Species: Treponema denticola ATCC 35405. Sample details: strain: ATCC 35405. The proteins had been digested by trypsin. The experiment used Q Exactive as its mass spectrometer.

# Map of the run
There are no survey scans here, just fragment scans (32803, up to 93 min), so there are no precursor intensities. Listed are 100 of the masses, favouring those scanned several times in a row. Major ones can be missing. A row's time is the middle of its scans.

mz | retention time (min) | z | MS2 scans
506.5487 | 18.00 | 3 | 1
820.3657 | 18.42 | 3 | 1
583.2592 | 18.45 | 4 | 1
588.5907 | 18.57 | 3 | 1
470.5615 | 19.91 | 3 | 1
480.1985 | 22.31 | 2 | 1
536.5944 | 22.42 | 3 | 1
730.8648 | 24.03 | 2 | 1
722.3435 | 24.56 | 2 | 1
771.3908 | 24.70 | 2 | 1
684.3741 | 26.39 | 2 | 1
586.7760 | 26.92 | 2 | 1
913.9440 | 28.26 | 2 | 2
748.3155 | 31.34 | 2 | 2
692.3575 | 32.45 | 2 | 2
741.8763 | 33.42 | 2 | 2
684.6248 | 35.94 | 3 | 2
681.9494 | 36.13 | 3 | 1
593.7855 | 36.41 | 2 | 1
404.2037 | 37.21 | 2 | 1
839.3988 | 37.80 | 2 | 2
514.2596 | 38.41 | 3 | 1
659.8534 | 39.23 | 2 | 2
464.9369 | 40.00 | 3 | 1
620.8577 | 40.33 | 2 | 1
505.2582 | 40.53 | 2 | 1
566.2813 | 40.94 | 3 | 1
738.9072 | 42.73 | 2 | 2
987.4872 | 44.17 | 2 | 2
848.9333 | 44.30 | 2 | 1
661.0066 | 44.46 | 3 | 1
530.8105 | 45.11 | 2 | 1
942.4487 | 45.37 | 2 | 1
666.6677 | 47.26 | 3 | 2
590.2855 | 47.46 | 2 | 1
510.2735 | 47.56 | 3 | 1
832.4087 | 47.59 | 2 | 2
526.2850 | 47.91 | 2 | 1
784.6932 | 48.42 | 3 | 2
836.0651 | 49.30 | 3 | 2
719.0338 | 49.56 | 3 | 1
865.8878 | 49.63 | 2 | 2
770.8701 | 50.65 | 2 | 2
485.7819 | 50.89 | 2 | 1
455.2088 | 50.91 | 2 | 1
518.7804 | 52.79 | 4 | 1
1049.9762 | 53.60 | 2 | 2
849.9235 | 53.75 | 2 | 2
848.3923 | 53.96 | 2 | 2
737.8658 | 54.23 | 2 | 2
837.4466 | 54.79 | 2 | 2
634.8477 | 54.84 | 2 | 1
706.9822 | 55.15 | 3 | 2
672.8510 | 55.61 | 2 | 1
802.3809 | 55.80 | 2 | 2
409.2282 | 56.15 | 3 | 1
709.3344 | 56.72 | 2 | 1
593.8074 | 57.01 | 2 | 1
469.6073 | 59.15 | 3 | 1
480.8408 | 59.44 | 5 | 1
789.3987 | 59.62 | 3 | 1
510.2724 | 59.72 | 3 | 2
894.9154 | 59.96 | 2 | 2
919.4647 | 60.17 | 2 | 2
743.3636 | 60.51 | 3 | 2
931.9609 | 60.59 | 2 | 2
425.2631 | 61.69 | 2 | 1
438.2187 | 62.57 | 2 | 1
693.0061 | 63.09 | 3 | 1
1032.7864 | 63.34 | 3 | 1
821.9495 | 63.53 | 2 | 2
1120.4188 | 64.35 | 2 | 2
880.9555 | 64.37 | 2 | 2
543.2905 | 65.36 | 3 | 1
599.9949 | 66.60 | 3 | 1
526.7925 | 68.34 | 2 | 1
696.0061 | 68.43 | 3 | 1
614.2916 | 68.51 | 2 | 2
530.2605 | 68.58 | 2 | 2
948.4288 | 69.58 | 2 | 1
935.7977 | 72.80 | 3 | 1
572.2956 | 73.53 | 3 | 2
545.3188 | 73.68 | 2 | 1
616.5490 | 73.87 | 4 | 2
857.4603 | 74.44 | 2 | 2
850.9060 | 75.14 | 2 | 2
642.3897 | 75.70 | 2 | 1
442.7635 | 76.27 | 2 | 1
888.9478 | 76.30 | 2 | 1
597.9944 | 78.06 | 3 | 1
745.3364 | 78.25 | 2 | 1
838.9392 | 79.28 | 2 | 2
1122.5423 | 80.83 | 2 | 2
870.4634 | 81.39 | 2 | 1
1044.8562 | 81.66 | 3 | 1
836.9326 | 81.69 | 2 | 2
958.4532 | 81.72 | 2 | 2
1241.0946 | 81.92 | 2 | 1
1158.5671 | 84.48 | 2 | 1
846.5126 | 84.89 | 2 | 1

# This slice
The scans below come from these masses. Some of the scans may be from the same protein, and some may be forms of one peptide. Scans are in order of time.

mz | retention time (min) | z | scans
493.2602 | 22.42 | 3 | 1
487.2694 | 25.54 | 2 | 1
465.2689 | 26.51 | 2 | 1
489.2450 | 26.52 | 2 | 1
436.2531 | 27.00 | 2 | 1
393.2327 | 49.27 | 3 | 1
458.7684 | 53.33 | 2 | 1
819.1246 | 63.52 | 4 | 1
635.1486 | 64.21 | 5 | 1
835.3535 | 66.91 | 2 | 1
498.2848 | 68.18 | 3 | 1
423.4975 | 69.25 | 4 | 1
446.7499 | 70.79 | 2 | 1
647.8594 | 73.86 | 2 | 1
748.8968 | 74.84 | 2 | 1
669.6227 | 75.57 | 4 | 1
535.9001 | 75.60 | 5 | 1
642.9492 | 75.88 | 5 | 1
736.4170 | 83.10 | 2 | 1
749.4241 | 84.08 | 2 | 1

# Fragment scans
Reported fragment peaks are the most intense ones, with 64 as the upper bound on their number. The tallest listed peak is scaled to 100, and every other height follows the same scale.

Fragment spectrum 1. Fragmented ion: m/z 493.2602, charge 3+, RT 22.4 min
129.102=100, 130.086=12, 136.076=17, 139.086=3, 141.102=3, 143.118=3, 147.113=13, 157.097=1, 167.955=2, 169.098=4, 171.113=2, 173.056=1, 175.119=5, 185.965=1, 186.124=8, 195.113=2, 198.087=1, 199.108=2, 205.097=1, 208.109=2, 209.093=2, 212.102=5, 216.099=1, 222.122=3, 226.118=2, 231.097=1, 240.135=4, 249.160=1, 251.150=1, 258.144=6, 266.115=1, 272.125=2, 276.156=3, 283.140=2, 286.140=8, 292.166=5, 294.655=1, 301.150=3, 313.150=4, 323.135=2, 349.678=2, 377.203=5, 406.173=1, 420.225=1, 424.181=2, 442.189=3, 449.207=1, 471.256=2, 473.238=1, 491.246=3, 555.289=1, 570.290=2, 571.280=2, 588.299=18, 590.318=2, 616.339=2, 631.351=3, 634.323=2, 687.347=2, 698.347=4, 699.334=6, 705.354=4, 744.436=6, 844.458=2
Possible identities:
- GKDGLYKQPNTEK: 99%
Assignments: y1-H2O at 129.10, y1-NH3 at 130.09, Y immonium at 136.08, y1 at 147.11, b2-NH3 at 169.10, b2 at 186.12, y2-H2O at 258.14, y2 at 276.16, b3-H2O at 283.14, y5-NH3++ at 286.14, y5++ at 294.66, b3 at 301.15, internal-PNT at 313.15, y6-H2O++ at 349.68, y3 at 377.20, internal-YKQ at 420.23, internal-DGLY at 449.21, b5 at 471.26, y4-H2O at 473.24, y4 at 491.25, y5-H2O at 570.29, y5 at 588.30, b6 at 634.32, y6-H2O at 698.35, y6-NH3 at 699.33, y7 at 844.46

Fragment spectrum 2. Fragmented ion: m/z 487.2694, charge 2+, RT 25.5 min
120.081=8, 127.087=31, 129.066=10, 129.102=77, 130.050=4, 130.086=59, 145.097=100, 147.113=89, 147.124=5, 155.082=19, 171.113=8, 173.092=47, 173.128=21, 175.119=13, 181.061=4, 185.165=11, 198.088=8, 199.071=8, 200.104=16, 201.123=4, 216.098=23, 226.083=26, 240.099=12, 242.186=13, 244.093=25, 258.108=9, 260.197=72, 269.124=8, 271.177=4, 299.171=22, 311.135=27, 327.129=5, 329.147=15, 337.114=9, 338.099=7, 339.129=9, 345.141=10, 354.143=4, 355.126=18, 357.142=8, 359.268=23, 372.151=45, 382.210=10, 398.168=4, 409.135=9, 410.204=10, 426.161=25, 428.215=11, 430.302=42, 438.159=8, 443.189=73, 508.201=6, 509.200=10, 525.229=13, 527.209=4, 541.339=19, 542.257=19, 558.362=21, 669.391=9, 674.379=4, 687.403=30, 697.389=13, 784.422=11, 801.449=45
Possible identities:
- ATNEQAVIK: 99%
Assignments: y1-H2O at 129.10, y1-NH3 at 130.09, a2 at 145.10, y1 at 147.11, b2-H2O at 155.08, internal-AV at 171.11, b2 at 173.09, internal-TN-H2O at 198.09, internal-QA at 200.10, internal-TN at 216.10, internal-NE-H2O at 226.08, internal-EQ-H2O at 240.10, y2-H2O at 242.19, internal-NE at 244.09, internal-EQ at 258.11, y2 at 260.20, b3-H2O at 269.12, internal-QAV at 299.17, internal-EQA-H2O at 311.14, internal-TNE-H2O at 327.13, internal-EQA at 329.15, internal-TNE at 345.14, internal-NEQ-H2O at 354.14, y3 at 359.27, internal-NEQ at 372.15, b4-H2O at 398.17, internal-EQAV at 428.22, y4 at 430.30, internal-NEQA at 443.19, b5-NH3 at 527.21, y5-NH3 at 541.34, y5 at 558.36, y6-H2O at 669.39, y6 at 687.40, y7-NH3 at 784.42, y7 at 801.45

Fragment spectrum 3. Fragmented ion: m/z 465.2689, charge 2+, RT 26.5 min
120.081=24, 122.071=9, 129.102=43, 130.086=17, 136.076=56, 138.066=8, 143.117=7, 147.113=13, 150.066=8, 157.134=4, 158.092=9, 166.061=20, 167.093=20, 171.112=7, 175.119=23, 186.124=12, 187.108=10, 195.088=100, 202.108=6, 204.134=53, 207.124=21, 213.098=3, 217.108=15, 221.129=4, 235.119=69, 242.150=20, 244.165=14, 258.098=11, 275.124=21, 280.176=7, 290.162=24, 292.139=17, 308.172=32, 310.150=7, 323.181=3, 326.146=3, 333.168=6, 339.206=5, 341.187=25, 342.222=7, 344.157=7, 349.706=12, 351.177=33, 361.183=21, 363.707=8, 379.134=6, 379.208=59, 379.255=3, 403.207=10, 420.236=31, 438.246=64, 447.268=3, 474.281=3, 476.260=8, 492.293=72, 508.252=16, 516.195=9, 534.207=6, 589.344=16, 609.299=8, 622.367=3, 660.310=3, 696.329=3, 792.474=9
Possible identities:
- HGIAIPHGK: 99%
Assignments: y1-H2O at 129.10, y1-NH3 at 130.09, internal-GI-CO at 143.12, y1 at 147.11, a2 at 167.09, internal-GI at 171.11, y2-H2O at 186.12, y2-NH3 at 187.11, b2 at 195.09, y2 at 204.13, internal-PH-CO at 207.12, internal-PH at 235.12, internal-GIA at 242.15, a3 at 280.18, b3-H2O at 290.16, internal-PHG at 292.14, b3 at 308.17, y3-H2O at 323.18, b7++ at 363.71, b4 at 379.21, y4-H2O at 420.24, y4 at 438.25, b5-H2O at 474.28, b5 at 492.29, b6 at 589.34, y6 at 622.37, y8 at 792.47

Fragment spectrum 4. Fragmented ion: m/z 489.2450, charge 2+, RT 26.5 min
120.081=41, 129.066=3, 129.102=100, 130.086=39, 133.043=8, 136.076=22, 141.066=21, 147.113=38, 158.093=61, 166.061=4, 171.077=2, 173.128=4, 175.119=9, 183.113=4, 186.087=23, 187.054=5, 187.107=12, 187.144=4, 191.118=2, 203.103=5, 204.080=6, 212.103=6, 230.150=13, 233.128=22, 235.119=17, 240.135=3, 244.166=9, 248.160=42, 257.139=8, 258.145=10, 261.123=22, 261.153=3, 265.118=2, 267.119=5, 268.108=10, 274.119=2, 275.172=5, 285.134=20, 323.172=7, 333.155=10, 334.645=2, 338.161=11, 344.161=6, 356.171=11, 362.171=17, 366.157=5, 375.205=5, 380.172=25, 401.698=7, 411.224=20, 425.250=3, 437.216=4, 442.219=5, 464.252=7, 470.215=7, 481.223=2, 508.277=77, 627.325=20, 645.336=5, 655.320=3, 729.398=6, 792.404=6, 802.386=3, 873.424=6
Possible identities:
- NAFHPYTK: 99%
Assignments: F immonium at 120.08, y1-H2O at 129.10, y1-NH3 at 130.09, Y immonium at 136.08, y1 at 147.11, a2 at 158.09, b2 at 186.09, y2-H2O at 230.15, internal-PY-CO at 233.13, internal-HP at 235.12, y2 at 248.16, internal-FH-CO at 257.14, internal-PY at 261.12, internal-YT at 265.12, internal-FH at 285.13, y5++ at 323.17, b3 at 333.16, internal-PYT-H2O at 344.16, internal-AFH at 356.17, internal-PYT at 362.17, y3 at 411.22, a4 at 442.22, b4 at 470.22, y4 at 508.28, y5-H2O at 627.33, y5 at 645.34, y6 at 792.40

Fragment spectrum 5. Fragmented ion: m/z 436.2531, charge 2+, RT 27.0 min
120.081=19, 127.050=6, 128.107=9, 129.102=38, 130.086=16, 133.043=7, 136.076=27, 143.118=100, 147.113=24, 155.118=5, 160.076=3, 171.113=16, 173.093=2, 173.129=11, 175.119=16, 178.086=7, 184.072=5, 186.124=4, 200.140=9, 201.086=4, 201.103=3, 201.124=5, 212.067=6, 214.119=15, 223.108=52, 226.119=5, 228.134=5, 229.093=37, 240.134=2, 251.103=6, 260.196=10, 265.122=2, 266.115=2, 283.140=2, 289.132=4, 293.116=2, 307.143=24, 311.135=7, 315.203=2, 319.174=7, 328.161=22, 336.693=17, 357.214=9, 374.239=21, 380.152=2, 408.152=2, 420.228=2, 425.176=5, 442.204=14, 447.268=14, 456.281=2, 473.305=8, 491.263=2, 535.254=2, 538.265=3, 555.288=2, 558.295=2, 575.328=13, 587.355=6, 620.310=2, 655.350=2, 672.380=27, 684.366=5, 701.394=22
Possible identities:
- AVNNVNIK: 99%
Assignments: y1-H2O at 129.10, y1-NH3 at 130.09, a2 at 143.12, y1 at 147.11, b2 at 171.11, y2 at 260.20, internal-VNN at 328.16, y3-NH3 at 357.21, y3 at 374.24, internal-NNVN at 442.20, y4-NH3 at 456.28, y4 at 473.31, y5 at 587.36, y6-NH3 at 684.37, y6 at 701.39

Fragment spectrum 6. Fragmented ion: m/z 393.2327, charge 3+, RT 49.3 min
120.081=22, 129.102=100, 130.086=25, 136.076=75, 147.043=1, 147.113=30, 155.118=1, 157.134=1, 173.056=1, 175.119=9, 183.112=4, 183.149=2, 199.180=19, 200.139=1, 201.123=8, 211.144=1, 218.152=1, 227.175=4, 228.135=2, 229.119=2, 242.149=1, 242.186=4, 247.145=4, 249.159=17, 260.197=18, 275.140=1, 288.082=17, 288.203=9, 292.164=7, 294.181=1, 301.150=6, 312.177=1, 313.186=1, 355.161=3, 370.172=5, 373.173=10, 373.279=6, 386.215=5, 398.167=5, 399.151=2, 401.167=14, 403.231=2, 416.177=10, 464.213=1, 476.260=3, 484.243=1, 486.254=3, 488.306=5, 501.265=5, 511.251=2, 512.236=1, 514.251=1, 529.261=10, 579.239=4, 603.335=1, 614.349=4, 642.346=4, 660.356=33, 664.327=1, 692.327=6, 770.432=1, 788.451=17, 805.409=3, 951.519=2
Possible identities:
- ILYKGDDILK: 99%
Assignments: y1-H2O at 129.10, y1-NH3 at 130.09, Y immonium at 136.08, y1 at 147.11, internal-GD at 173.06, a2 at 199.18, internal-DI-CO at 201.12, b2 at 227.18, internal-DI at 229.12, y2-H2O at 242.19, y2 at 260.20, internal-GDD at 288.08, internal-YK at 292.16, internal-KGD at 301.15, y3 at 373.28, y7-NH3++ at 386.22, internal-GDDI at 401.17, internal-KGDD at 416.18, internal-YKGD at 464.21, y8++ at 476.26, y4 at 488.31, y5 at 603.34, y6-H2O at 642.35, y6 at 660.36, y7 at 788.45, b7 at 805.41, y8 at 951.52

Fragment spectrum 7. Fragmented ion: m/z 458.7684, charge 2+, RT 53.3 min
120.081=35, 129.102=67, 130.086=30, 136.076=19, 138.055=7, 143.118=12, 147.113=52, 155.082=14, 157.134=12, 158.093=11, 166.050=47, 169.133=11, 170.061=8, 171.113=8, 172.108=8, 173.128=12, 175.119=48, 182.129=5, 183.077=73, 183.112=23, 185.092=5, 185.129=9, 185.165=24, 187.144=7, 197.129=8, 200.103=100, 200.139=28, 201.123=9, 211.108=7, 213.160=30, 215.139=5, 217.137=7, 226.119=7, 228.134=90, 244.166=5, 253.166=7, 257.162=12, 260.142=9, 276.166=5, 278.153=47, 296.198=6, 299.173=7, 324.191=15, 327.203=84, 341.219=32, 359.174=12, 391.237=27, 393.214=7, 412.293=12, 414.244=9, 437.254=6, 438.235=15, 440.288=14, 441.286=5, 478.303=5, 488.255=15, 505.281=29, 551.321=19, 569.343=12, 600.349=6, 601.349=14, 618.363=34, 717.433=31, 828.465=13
Possible identities:
- AQVLNLMK: 99%
Assignments: y1-H2O at 129.10, y1-NH3 at 130.09, y1 at 147.11, a2 at 172.11, b2-NH3 at 183.08, b2 at 200.10, y2-H2O at 260.14, y2 at 278.15, b3 at 299.17, internal-VLN at 327.20, internal-QVL at 341.22, internal-NLM at 359.17, y3 at 391.24, internal-VLNL at 440.29, y4-NH3 at 488.26, y4 at 505.28, y5 at 618.36, y6 at 717.43, y7-NH3 at 828.47

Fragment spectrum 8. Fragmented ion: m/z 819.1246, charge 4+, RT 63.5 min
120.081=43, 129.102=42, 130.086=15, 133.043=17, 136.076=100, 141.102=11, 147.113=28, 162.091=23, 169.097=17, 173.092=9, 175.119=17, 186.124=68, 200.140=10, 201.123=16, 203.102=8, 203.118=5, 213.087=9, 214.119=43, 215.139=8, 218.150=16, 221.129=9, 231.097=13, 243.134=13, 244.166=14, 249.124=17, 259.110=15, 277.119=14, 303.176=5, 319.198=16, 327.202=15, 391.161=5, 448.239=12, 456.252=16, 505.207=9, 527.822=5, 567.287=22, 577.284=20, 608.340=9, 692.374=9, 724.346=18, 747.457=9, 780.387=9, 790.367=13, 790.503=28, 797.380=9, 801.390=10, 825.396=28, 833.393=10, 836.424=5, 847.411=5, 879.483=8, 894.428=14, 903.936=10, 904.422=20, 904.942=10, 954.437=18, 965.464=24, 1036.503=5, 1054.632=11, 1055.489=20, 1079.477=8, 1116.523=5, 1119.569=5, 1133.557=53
Possible identities:
- NVIEVHGSPSVHYC[Carbamidomethyl]INC[Carbamidomethyl]SYTETFEETAK isolated at M+2: 98%
Assignments: F immonium at 120.08, y1-H2O at 129.10, y1-NH3 at 130.09, C(cam) immonium at 133.04, Y immonium at 136.08, y1 at 147.11, internal-TA at 173.09, a2 at 186.12, y2-H2O at 200.14, y2-NH3 at 201.12, internal-TE-CO at 203.10, internal-TE-H2O at 213.09, b2 at 214.12, internal-IE-CO at 215.14, y2 at 218.15, internal-TF-CO at 221.13, internal-TE at 231.10, internal-IE at 243.13, internal-TF at 249.12, internal-FE at 277.12, y3 at 319.20, b3 at 327.20, y4 at 448.24, b4 at 456.25, y5 at 577.28, b6 at 692.37, y6 at 724.35, b14++ at 790.37, y7 at 825.40, b8 at 836.42, b16++ at 903.94, y8 at 954.44, y9 at 1055.49, b11 at 1119.57

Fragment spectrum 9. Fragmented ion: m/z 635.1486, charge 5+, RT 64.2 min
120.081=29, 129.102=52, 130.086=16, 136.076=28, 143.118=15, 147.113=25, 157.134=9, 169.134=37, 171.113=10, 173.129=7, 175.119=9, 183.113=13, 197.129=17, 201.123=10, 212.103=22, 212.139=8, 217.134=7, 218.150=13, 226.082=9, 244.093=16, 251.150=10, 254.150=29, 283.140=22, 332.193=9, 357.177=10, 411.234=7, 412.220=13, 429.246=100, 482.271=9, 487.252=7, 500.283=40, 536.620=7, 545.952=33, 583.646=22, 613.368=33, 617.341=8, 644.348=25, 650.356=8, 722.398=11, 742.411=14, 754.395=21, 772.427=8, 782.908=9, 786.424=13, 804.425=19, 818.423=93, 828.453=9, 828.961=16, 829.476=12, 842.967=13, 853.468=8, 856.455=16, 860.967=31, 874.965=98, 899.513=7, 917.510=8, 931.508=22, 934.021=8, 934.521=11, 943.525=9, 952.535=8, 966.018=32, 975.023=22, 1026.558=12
Possible identities: no peptide assigned

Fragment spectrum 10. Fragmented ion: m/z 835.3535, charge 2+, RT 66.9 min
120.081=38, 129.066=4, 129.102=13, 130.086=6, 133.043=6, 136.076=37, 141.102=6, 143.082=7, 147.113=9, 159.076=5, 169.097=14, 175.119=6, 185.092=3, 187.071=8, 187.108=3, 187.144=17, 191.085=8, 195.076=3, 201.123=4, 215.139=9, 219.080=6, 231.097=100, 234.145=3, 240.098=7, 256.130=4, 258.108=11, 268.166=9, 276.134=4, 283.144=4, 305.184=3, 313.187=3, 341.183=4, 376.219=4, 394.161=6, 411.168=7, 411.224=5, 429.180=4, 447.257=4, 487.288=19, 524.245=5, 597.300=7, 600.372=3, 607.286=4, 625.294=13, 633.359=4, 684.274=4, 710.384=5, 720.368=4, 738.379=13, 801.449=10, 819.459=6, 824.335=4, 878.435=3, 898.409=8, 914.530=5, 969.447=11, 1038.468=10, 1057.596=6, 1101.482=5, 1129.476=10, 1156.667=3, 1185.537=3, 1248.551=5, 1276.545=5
Possible identities:
- TLASDHLC[Carbamidomethyl]AC[Carbamidomethyl]FYPD: 99%
Assignments: F immonium at 120.08, C(cam) immonium at 133.04, Y immonium at 136.08, internal-AS at 159.08, a2 at 187.14, b2 at 215.14, y2 at 231.10, b3-H2O at 268.17, y3 at 394.16, a6 at 597.30, b6-H2O at 607.29, b6 at 625.29, a7 at 710.38, b7-H2O at 720.37, b7 at 738.38, b8 at 898.41, b9 at 969.45, a10 at 1101.48, b10 at 1129.48, a11 at 1248.55, b11 at 1276.55

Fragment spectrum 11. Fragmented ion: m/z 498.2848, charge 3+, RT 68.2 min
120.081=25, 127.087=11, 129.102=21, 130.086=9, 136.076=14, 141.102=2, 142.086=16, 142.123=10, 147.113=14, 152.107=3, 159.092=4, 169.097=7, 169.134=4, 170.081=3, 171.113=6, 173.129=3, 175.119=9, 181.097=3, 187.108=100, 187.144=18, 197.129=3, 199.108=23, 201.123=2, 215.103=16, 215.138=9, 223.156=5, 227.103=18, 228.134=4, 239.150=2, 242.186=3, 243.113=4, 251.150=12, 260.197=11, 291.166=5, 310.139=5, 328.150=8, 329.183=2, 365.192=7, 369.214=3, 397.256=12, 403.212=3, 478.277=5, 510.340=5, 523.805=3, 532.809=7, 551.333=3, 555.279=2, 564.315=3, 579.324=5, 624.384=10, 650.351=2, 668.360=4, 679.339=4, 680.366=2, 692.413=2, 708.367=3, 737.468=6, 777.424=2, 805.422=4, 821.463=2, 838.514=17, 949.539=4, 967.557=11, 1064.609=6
Possible identities:
- DVITPETINLHLK: 99%
Assignments: y1-H2O at 129.10, y1-NH3 at 130.09, y1 at 147.11, internal-TP-CO at 171.11, internal-TP-H2O at 181.10, a2 at 187.11, internal-IT-CO at 187.14, internal-IT-H2O at 197.13, internal-TP at 199.11, b2 at 215.10, internal-IT at 215.14, internal-LH-CO at 223.16, internal-PE at 227.10, internal-IN at 228.13, y2-H2O at 242.19, internal-LH at 251.15, y2 at 260.20, internal-TPE-H2O at 310.14, internal-TPE at 328.15, internal-TIN at 329.18, internal-NLH at 365.19, y3 at 397.26, internal-INLH at 478.28, y4 at 510.34, y9-H2O++ at 523.81, y9++ at 532.81, internal-PETIN at 555.28, y5 at 624.38, internal-PETINL at 668.36, y6 at 737.47, y7 at 838.51, y8-H2O at 949.54, y8 at 967.56, y9 at 1064.61

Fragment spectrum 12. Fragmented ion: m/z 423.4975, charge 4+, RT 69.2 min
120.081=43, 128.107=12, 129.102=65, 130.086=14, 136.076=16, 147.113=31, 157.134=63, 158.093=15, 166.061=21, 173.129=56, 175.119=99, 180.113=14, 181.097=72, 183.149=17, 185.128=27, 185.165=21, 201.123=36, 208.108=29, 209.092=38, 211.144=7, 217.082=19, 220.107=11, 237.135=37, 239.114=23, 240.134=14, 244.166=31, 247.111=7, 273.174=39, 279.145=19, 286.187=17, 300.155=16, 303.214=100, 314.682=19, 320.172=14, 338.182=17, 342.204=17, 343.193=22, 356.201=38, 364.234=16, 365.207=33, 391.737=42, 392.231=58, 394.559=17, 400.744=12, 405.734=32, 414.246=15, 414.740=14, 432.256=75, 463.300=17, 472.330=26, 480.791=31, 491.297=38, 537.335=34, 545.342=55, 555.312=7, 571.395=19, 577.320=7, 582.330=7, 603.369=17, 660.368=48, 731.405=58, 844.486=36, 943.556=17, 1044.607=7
Possible identities:
- QPAIVHTVLADLEKR isolated at M+1: 99%
Assignments: internal-AI-CO at 157.13, y1-NH3 at 158.09, internal-TV-CO at 173.13, y1 at 175.12, internal-AI at 185.13, internal-TV at 201.12, b2-H2O at 208.11, b2-NH3 at 209.09, internal-VH at 237.14, internal-HT at 239.11, y4++ at 273.17, b3-H2O at 279.15, y2-NH3 at 286.19, internal-LAD at 300.16, y2 at 303.21, b6-H2O++ at 314.68, internal-VHT-H2O at 320.17, internal-VHT at 338.18, b7-H2O++ at 365.21, b4-H2O at 392.23, y10+++ at 394.56, y3-H2O at 414.25, b8-H2O++ at 414.74, y3 at 432.26, b5-H2O at 491.30, y4 at 545.34, y10-H2O++ at 582.33, y5 at 660.37, y6 at 731.41, y7 at 844.49, y8 at 943.56, y9 at 1044.61

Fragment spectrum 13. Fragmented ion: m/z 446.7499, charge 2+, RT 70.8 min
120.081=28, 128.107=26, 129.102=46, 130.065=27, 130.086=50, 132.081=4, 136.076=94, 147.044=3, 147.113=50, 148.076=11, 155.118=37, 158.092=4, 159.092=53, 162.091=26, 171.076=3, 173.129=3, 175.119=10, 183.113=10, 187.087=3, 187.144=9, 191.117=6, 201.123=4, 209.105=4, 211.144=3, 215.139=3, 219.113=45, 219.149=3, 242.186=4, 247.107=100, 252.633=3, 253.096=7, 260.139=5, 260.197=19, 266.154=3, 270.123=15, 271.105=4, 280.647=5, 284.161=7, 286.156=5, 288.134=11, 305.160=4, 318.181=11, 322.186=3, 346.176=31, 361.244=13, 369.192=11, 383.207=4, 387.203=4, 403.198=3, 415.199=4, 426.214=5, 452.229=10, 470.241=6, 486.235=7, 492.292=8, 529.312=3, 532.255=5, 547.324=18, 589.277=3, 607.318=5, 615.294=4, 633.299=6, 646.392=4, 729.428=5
Possible identities:
- VM[Oxidation]RTELK: 40%
Assignments: y1-H2O at 129.10, y1-NH3 at 130.09, y1 at 147.11, b2-CH4SO at 183.11, a2 at 219.11, y2-H2O at 242.19, b2 at 247.11, b4++ at 252.63, y2 at 260.20, b5-H2O at 615.29, b5 at 633.30, y5 at 646.39, y6-CH4SO at 729.43

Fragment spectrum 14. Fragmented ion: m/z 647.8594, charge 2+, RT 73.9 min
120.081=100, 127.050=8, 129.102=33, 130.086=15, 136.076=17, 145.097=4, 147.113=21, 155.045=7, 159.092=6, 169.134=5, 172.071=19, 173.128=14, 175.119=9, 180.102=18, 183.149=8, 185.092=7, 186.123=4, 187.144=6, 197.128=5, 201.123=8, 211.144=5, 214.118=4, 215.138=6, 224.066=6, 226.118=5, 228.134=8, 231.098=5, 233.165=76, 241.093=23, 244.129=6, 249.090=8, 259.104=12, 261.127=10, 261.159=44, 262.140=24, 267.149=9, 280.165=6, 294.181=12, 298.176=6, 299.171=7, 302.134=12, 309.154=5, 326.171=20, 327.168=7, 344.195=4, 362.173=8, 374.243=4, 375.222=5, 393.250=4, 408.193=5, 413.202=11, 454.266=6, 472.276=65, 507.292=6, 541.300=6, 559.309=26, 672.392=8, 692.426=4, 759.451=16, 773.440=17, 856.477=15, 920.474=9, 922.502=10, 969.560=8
Possible identities:
- IFIM[Oxidation]TLSPLDK isolated at M+1: 99%
Assignments: F immonium at 120.08, y1-H2O at 129.10, y1-NH3 at 130.09, y1 at 147.11, internal-LS-CO at 173.13, internal-PL-CO at 183.15, internal-SP at 185.09, internal-TL-CO at 187.14, internal-TL-H2O at 197.13, internal-LS at 201.12, internal-PL at 211.14, internal-TL at 215.14, a2 at 233.17, y2-H2O at 244.13, internal-M[Oxidation]T at 249.09, internal-IM[Oxidation] at 261.13, b2 at 261.16, y2 at 262.14, internal-LSP-H2O at 280.17, internal-LSP at 298.18, internal-PLD at 326.17, internal-IM[Oxidation]T at 362.17, b3 at 374.24, y3 at 375.22, internal-FIM[Oxidation] at 408.19, internal-SPLD at 413.20, y4-H2O at 454.27, y4 at 472.28, y5-H2O at 541.30, y5 at 559.31, y6 at 672.39, y7 at 773.44, y8-CH4SO at 856.48, y8 at 920.47, y9-CH4SO at 969.56

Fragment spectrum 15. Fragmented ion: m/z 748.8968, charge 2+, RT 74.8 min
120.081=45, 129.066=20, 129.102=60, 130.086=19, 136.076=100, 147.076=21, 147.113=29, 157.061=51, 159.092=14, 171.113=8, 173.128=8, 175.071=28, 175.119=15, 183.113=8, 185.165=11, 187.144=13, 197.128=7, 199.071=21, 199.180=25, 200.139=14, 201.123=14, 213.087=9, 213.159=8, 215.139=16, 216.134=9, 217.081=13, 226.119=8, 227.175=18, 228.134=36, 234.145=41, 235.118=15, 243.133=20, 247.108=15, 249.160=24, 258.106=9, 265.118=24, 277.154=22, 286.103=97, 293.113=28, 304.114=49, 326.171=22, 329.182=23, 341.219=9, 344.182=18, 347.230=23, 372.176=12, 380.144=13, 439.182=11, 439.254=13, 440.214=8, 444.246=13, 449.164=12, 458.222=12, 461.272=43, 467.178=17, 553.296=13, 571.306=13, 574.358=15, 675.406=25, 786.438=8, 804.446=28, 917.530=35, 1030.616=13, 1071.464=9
Possible identities:
- SSEYLLETINLSK: 99%
Assignments: y1-H2O at 129.10, y1-NH3 at 130.09, Y immonium at 136.08, a2 at 147.08, y1 at 147.11, b2-H2O at 157.06, internal-LS-CO at 173.13, b2 at 175.07, internal-LS-H2O at 183.11, internal-TI-CO at 187.14, internal-TI-H2O at 197.13, internal-SE-H2O at 199.07, internal-LL-CO at 199.18, internal-IN-CO at 200.14, internal-LS at 201.12, internal-TI at 215.14, y2-H2O at 216.13, internal-SE at 217.08, internal-LL at 227.18, internal-IN at 228.13, y2 at 234.15, internal-LE at 243.13, internal-YL-CO at 249.16, internal-EY-CO at 265.12, internal-YL at 277.15, b3-H2O at 286.10, internal-EY at 293.11, b3 at 304.11, internal-LET-H2O at 326.17, internal-TIN at 329.18, internal-INL at 341.22, internal-LET at 344.18, y3 at 347.23, internal-SEY at 380.14, a4 at 439.18, y4-NH3 at 444.25, b4-H2O at 449.16, internal-ETIN at 458.22, y4 at 461.27, b4 at 467.18, y5 at 574.36, y6 at 675.41, y7-H2O at 786.44, y7 at 804.45, y8 at 917.53, y9 at 1030.62

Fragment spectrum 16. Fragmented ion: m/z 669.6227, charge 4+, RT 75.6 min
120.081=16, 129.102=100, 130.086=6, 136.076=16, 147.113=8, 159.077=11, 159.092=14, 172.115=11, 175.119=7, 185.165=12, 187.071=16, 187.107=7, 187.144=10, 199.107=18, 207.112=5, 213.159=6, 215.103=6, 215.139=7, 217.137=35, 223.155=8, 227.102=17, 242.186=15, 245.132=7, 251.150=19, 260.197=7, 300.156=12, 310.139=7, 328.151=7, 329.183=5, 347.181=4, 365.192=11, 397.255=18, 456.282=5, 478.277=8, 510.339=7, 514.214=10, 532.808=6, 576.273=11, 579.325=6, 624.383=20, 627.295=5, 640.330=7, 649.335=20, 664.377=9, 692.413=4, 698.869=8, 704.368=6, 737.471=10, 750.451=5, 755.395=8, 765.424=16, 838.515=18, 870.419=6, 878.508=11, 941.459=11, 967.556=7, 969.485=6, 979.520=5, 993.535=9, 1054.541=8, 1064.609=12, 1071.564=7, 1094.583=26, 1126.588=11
Possible identities:
- DALKPDSVDLKDVITPETINLHLK isolated at M+1: 99%
Assignments: y1-H2O at 129.10, y1-NH3 at 130.09, y1 at 147.11, a2 at 159.08, b2 at 187.07, y2-H2O at 242.19, y2 at 260.20, b3 at 300.16, internal-TPE-H2O at 310.14, internal-TPE at 328.15, internal-TIN at 329.18, internal-NLH at 365.19, y3 at 397.26, internal-VDLK at 456.28, internal-INLH at 478.28, y4 at 510.34, internal-PDSVD at 514.21, y9++ at 532.81, y5 at 624.38, internal-PDSVDL at 627.30, b6 at 640.33, b12++ at 649.34, b13++ at 698.87, y6 at 737.47, y7 at 838.52, b9 at 941.46, y8 at 967.56, b10 at 1054.54, y9 at 1064.61

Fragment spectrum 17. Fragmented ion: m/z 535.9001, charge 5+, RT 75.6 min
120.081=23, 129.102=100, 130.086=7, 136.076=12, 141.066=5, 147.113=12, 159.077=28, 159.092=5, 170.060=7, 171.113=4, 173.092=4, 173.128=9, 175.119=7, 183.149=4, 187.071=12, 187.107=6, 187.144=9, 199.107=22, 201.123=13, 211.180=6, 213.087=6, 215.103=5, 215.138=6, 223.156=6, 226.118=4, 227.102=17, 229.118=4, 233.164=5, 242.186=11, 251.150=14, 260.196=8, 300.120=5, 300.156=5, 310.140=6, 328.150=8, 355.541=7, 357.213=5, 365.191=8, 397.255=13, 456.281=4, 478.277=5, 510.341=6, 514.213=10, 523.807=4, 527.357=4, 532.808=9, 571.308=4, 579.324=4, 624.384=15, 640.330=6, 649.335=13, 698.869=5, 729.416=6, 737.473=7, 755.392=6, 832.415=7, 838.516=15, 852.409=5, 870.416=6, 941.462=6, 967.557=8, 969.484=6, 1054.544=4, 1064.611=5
Possible identities:
- DALKPDSVDLKDVITPETINLHLK isolated at M+1: 99%
Assignments: y1-H2O at 129.10, y1-NH3 at 130.09, y1 at 147.11, a2 at 159.08, b2 at 187.07, y2-H2O at 242.19, y2 at 260.20, internal-PDS at 300.12, b3 at 300.16, internal-TPE-H2O at 310.14, internal-TPE at 328.15, y9+++ at 355.54, internal-DLK at 357.21, internal-NLH at 365.19, y3 at 397.26, internal-VDLK at 456.28, internal-INLH at 478.28, y4 at 510.34, internal-PDSVD at 514.21, y9-H2O++ at 523.81, y9++ at 532.81, y5 at 624.38, b6 at 640.33, b12++ at 649.34, b13++ at 698.87, y6 at 737.47, y7 at 838.52, b9 at 941.46, y8 at 967.56, b10 at 1054.54, y9 at 1064.61

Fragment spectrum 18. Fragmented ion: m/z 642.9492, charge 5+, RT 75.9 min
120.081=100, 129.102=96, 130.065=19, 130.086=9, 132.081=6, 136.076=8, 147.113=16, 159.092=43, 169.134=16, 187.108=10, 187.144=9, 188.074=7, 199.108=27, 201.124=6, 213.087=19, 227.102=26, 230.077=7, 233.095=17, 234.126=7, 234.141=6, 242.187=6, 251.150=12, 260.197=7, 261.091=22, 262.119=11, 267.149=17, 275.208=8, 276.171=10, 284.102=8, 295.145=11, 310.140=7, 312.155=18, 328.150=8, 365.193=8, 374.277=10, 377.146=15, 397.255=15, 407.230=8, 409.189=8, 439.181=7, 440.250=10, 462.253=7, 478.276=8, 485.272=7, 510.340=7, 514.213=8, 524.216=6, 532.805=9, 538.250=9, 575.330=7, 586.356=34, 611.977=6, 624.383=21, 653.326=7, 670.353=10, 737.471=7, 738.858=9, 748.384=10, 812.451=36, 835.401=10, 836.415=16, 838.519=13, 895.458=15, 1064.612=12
Possible identities:
- MEFKDALKPDSVDLKDVITPETINLHLK isolated at M+1: 90%
Assignments: F immonium at 120.08, y1-H2O at 129.10, y1-NH3 at 130.09, y1 at 147.11, a2 at 233.10, y2-H2O at 242.19, y2 at 260.20, b2 at 261.09, internal-TPE-H2O at 310.14, internal-TPE at 328.15, internal-NLH at 365.19, y3 at 397.26, internal-INLH at 478.28, y4 at 510.34, internal-PDSVD at 514.21, y9++ at 532.81, y5 at 624.38, y6 at 737.47, b13++ at 738.86, b20+++ at 748.38, b7 at 835.40, y7 at 838.52, y9 at 1064.61

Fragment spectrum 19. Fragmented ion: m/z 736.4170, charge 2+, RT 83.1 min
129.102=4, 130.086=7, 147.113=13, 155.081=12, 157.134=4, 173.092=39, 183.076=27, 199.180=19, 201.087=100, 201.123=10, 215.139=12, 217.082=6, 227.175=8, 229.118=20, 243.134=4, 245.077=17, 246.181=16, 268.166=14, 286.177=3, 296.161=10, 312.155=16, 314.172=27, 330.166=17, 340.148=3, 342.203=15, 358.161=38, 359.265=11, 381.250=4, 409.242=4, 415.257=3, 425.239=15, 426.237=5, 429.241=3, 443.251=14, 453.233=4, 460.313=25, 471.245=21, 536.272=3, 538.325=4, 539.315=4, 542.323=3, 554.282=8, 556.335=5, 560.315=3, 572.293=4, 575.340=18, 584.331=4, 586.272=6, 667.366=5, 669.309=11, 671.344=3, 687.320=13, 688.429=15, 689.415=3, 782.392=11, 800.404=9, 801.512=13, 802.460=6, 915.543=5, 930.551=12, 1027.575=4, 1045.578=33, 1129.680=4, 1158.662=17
Possible identities:
- EAIIDELLDTLVK: 99%
Assignments: y1-H2O at 129.10, y1-NH3 at 130.09, y1 at 147.11, a2 at 173.09, b2-H2O at 183.08, internal-II-CO at 199.18, b2 at 201.09, internal-ID-CO at 201.12, internal-TL at 215.14, internal-DT at 217.08, internal-II at 227.18, internal-ID at 229.12, internal-EL at 243.13, internal-DE at 245.08, y2 at 246.18, a3 at 286.18, b3-H2O at 296.16, internal-LDT-H2O at 312.16, b3 at 314.17, internal-LDT at 330.17, internal-IDE-H2O at 340.15, internal-IID at 342.20, internal-IDE at 358.16, y3 at 359.27, b4-H2O at 409.24, internal-LLDT at 443.25, y4 at 460.31, internal-IIDE at 471.25, y5 at 575.34, y6 at 688.43, y7 at 801.51, y8 at 930.55, y9-H2O at 1027.58, y9 at 1045.58, y10 at 1158.66

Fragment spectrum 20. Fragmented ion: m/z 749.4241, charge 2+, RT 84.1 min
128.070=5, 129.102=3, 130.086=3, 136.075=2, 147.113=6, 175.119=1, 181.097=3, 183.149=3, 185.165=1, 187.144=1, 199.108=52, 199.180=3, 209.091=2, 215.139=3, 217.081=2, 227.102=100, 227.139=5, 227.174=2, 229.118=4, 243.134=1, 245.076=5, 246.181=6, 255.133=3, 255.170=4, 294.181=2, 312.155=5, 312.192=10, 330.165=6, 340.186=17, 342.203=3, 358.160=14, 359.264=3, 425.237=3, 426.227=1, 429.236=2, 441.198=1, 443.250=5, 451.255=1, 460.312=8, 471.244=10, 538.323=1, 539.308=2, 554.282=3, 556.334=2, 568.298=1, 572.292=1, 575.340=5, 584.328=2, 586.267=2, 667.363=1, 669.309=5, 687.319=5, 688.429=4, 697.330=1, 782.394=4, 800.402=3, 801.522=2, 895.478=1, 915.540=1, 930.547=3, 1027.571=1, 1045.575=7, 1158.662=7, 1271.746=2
Relative to scan 19, the neutral mass is about 26.01 Da heavier. Shared peaks include scan 19's y2, y3, y4, y5, y6, y8, y9 and y10. Shifted by that mass: that scan's b2 to 227.10, b3 to 340.19.
Possible identities:
- [Delta:H(2)C(2)]-EAIIDELLDTLVK: 90%
Assignments: a1 at 128.07, y1-H2O at 129.10, y1-NH3 at 130.09, y1 at 147.11, internal-TL-CO at 187.14, a2 at 199.11, internal-II-CO at 199.18, b2-H2O at 209.09, internal-TL at 215.14, internal-DT at 217.08, b2 at 227.10, internal-II at 227.17, internal-ID at 229.12, internal-EL at 243.13, internal-DE at 245.08, y2 at 246.18, internal-LDT-H2O at 312.16, a3 at 312.19, internal-LDT at 330.17, b3 at 340.19, internal-IID at 342.20, internal-IDE at 358.16, y3 at 359.26, internal-DTLV at 429.24, internal-LLDT at 443.25, y4 at 460.31, internal-IIDE at 471.24, b5 at 568.30, y5 at 575.34, y6 at 688.43, y8 at 930.55, y9-H2O at 1027.57, y9 at 1045.58, y10 at 1158.66, y11 at 1271.75

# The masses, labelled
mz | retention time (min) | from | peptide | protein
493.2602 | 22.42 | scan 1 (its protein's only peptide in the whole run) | GKDGLYKQPNTEK | cobB (rests on one peptide)
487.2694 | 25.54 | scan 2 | ATNEQAVIK | PTS system, IIA component (Q73RM6)
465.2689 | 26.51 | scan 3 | HGIAIPHGK | PTS system, IIA component (Q73RM6)
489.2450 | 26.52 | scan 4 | NAFHPYTK | Oligopeptide/dipeptide ABC transporter, ATP-binding protein (Q73N84)
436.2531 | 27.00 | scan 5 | AVNNVNIK | Oligopeptide/dipeptide ABC transporter, ATP-binding protein (Q73N84)
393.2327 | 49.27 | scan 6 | ILYKGDDILK | Oligopeptide/dipeptide ABC transporter, ATP-binding protein (Q73N84)
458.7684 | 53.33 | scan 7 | AQVLNLMK | Oligopeptide/dipeptide ABC transporter, ATP-binding protein (Q73N84)
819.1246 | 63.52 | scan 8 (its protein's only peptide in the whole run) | NVIEVHGSPSVHYC[Carbamidomethyl]INC[Carbamidomethyl]SYTETFEETAK isolated at M+2 | cobB (rests on one peptide)
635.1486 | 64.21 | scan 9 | unassigned | -
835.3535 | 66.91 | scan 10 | TLASDHLC[Carbamidomethyl]AC[Carbamidomethyl]FYPD | Oligopeptide/dipeptide ABC transporter, ATP-binding protein (Q73N84)
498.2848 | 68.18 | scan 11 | DVITPETINLHLK | PTS system, IIA component (Q73RM6)
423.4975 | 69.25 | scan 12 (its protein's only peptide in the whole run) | QPAIVHTVLADLEKR isolated at M+1 | cobB (rests on one peptide)
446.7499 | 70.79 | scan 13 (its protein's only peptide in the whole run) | VM[Oxidation]RTELK (only a guess) | HesA/MoeB/ThiF family protein (Q73KH0), if the peptide is right (rests on one peptide)
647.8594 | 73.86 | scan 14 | IFIM[Oxidation]TLSPLDK isolated at M+1 | PTS system, IIA component (Q73RM6)
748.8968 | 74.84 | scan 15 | SSEYLLETINLSK | Oligopeptide/dipeptide ABC transporter, ATP-binding protein (Q73N84)
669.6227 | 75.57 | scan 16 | DALKPDSVDLKDVITPETINLHLK isolated at M+1 | PTS system, IIA component (Q73RM6)
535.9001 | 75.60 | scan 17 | DALKPDSVDLKDVITPETINLHLK isolated at M+1 | PTS system, IIA component (Q73RM6)
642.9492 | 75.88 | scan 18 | MEFKDALKPDSVDLKDVITPETINLHLK isolated at M+1 | PTS system, IIA component (Q73RM6)
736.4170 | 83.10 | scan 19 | EAIIDELLDTLVK | PTS system, IIA component (Q73RM6)
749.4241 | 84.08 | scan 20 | [Delta:H(2)C(2)]-EAIIDELLDTLVK | PTS system, IIA component (Q73RM6)

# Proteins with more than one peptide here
- Scans 1, 8 and 12: 3 peptides of NAD-dependent protein deacetylase (cobB, Q73KE1). These scans cover residues 40-52, 81-95 and 117-144 of its 251 residues.
- Scans 2, 3, 11, 14, 16, 17, 18, 19 and 20: 7 peptides of PTS system, IIA component (TDE_0062, Q73RM6). These scans cover residues 1-28, 33-45, 72-80, 110-120 and 147-155 of its 163 residues.
- Scans 4, 5, 6, 7, 10 and 15: 6 peptides of Oligopeptide/dipeptide ABC transporter, ATP-binding protein (TDE_1271, Q73N84). These scans cover residues 2-14, 32-39, 74-83, 193-200, 247-254 and 310-323 of its 323 residues.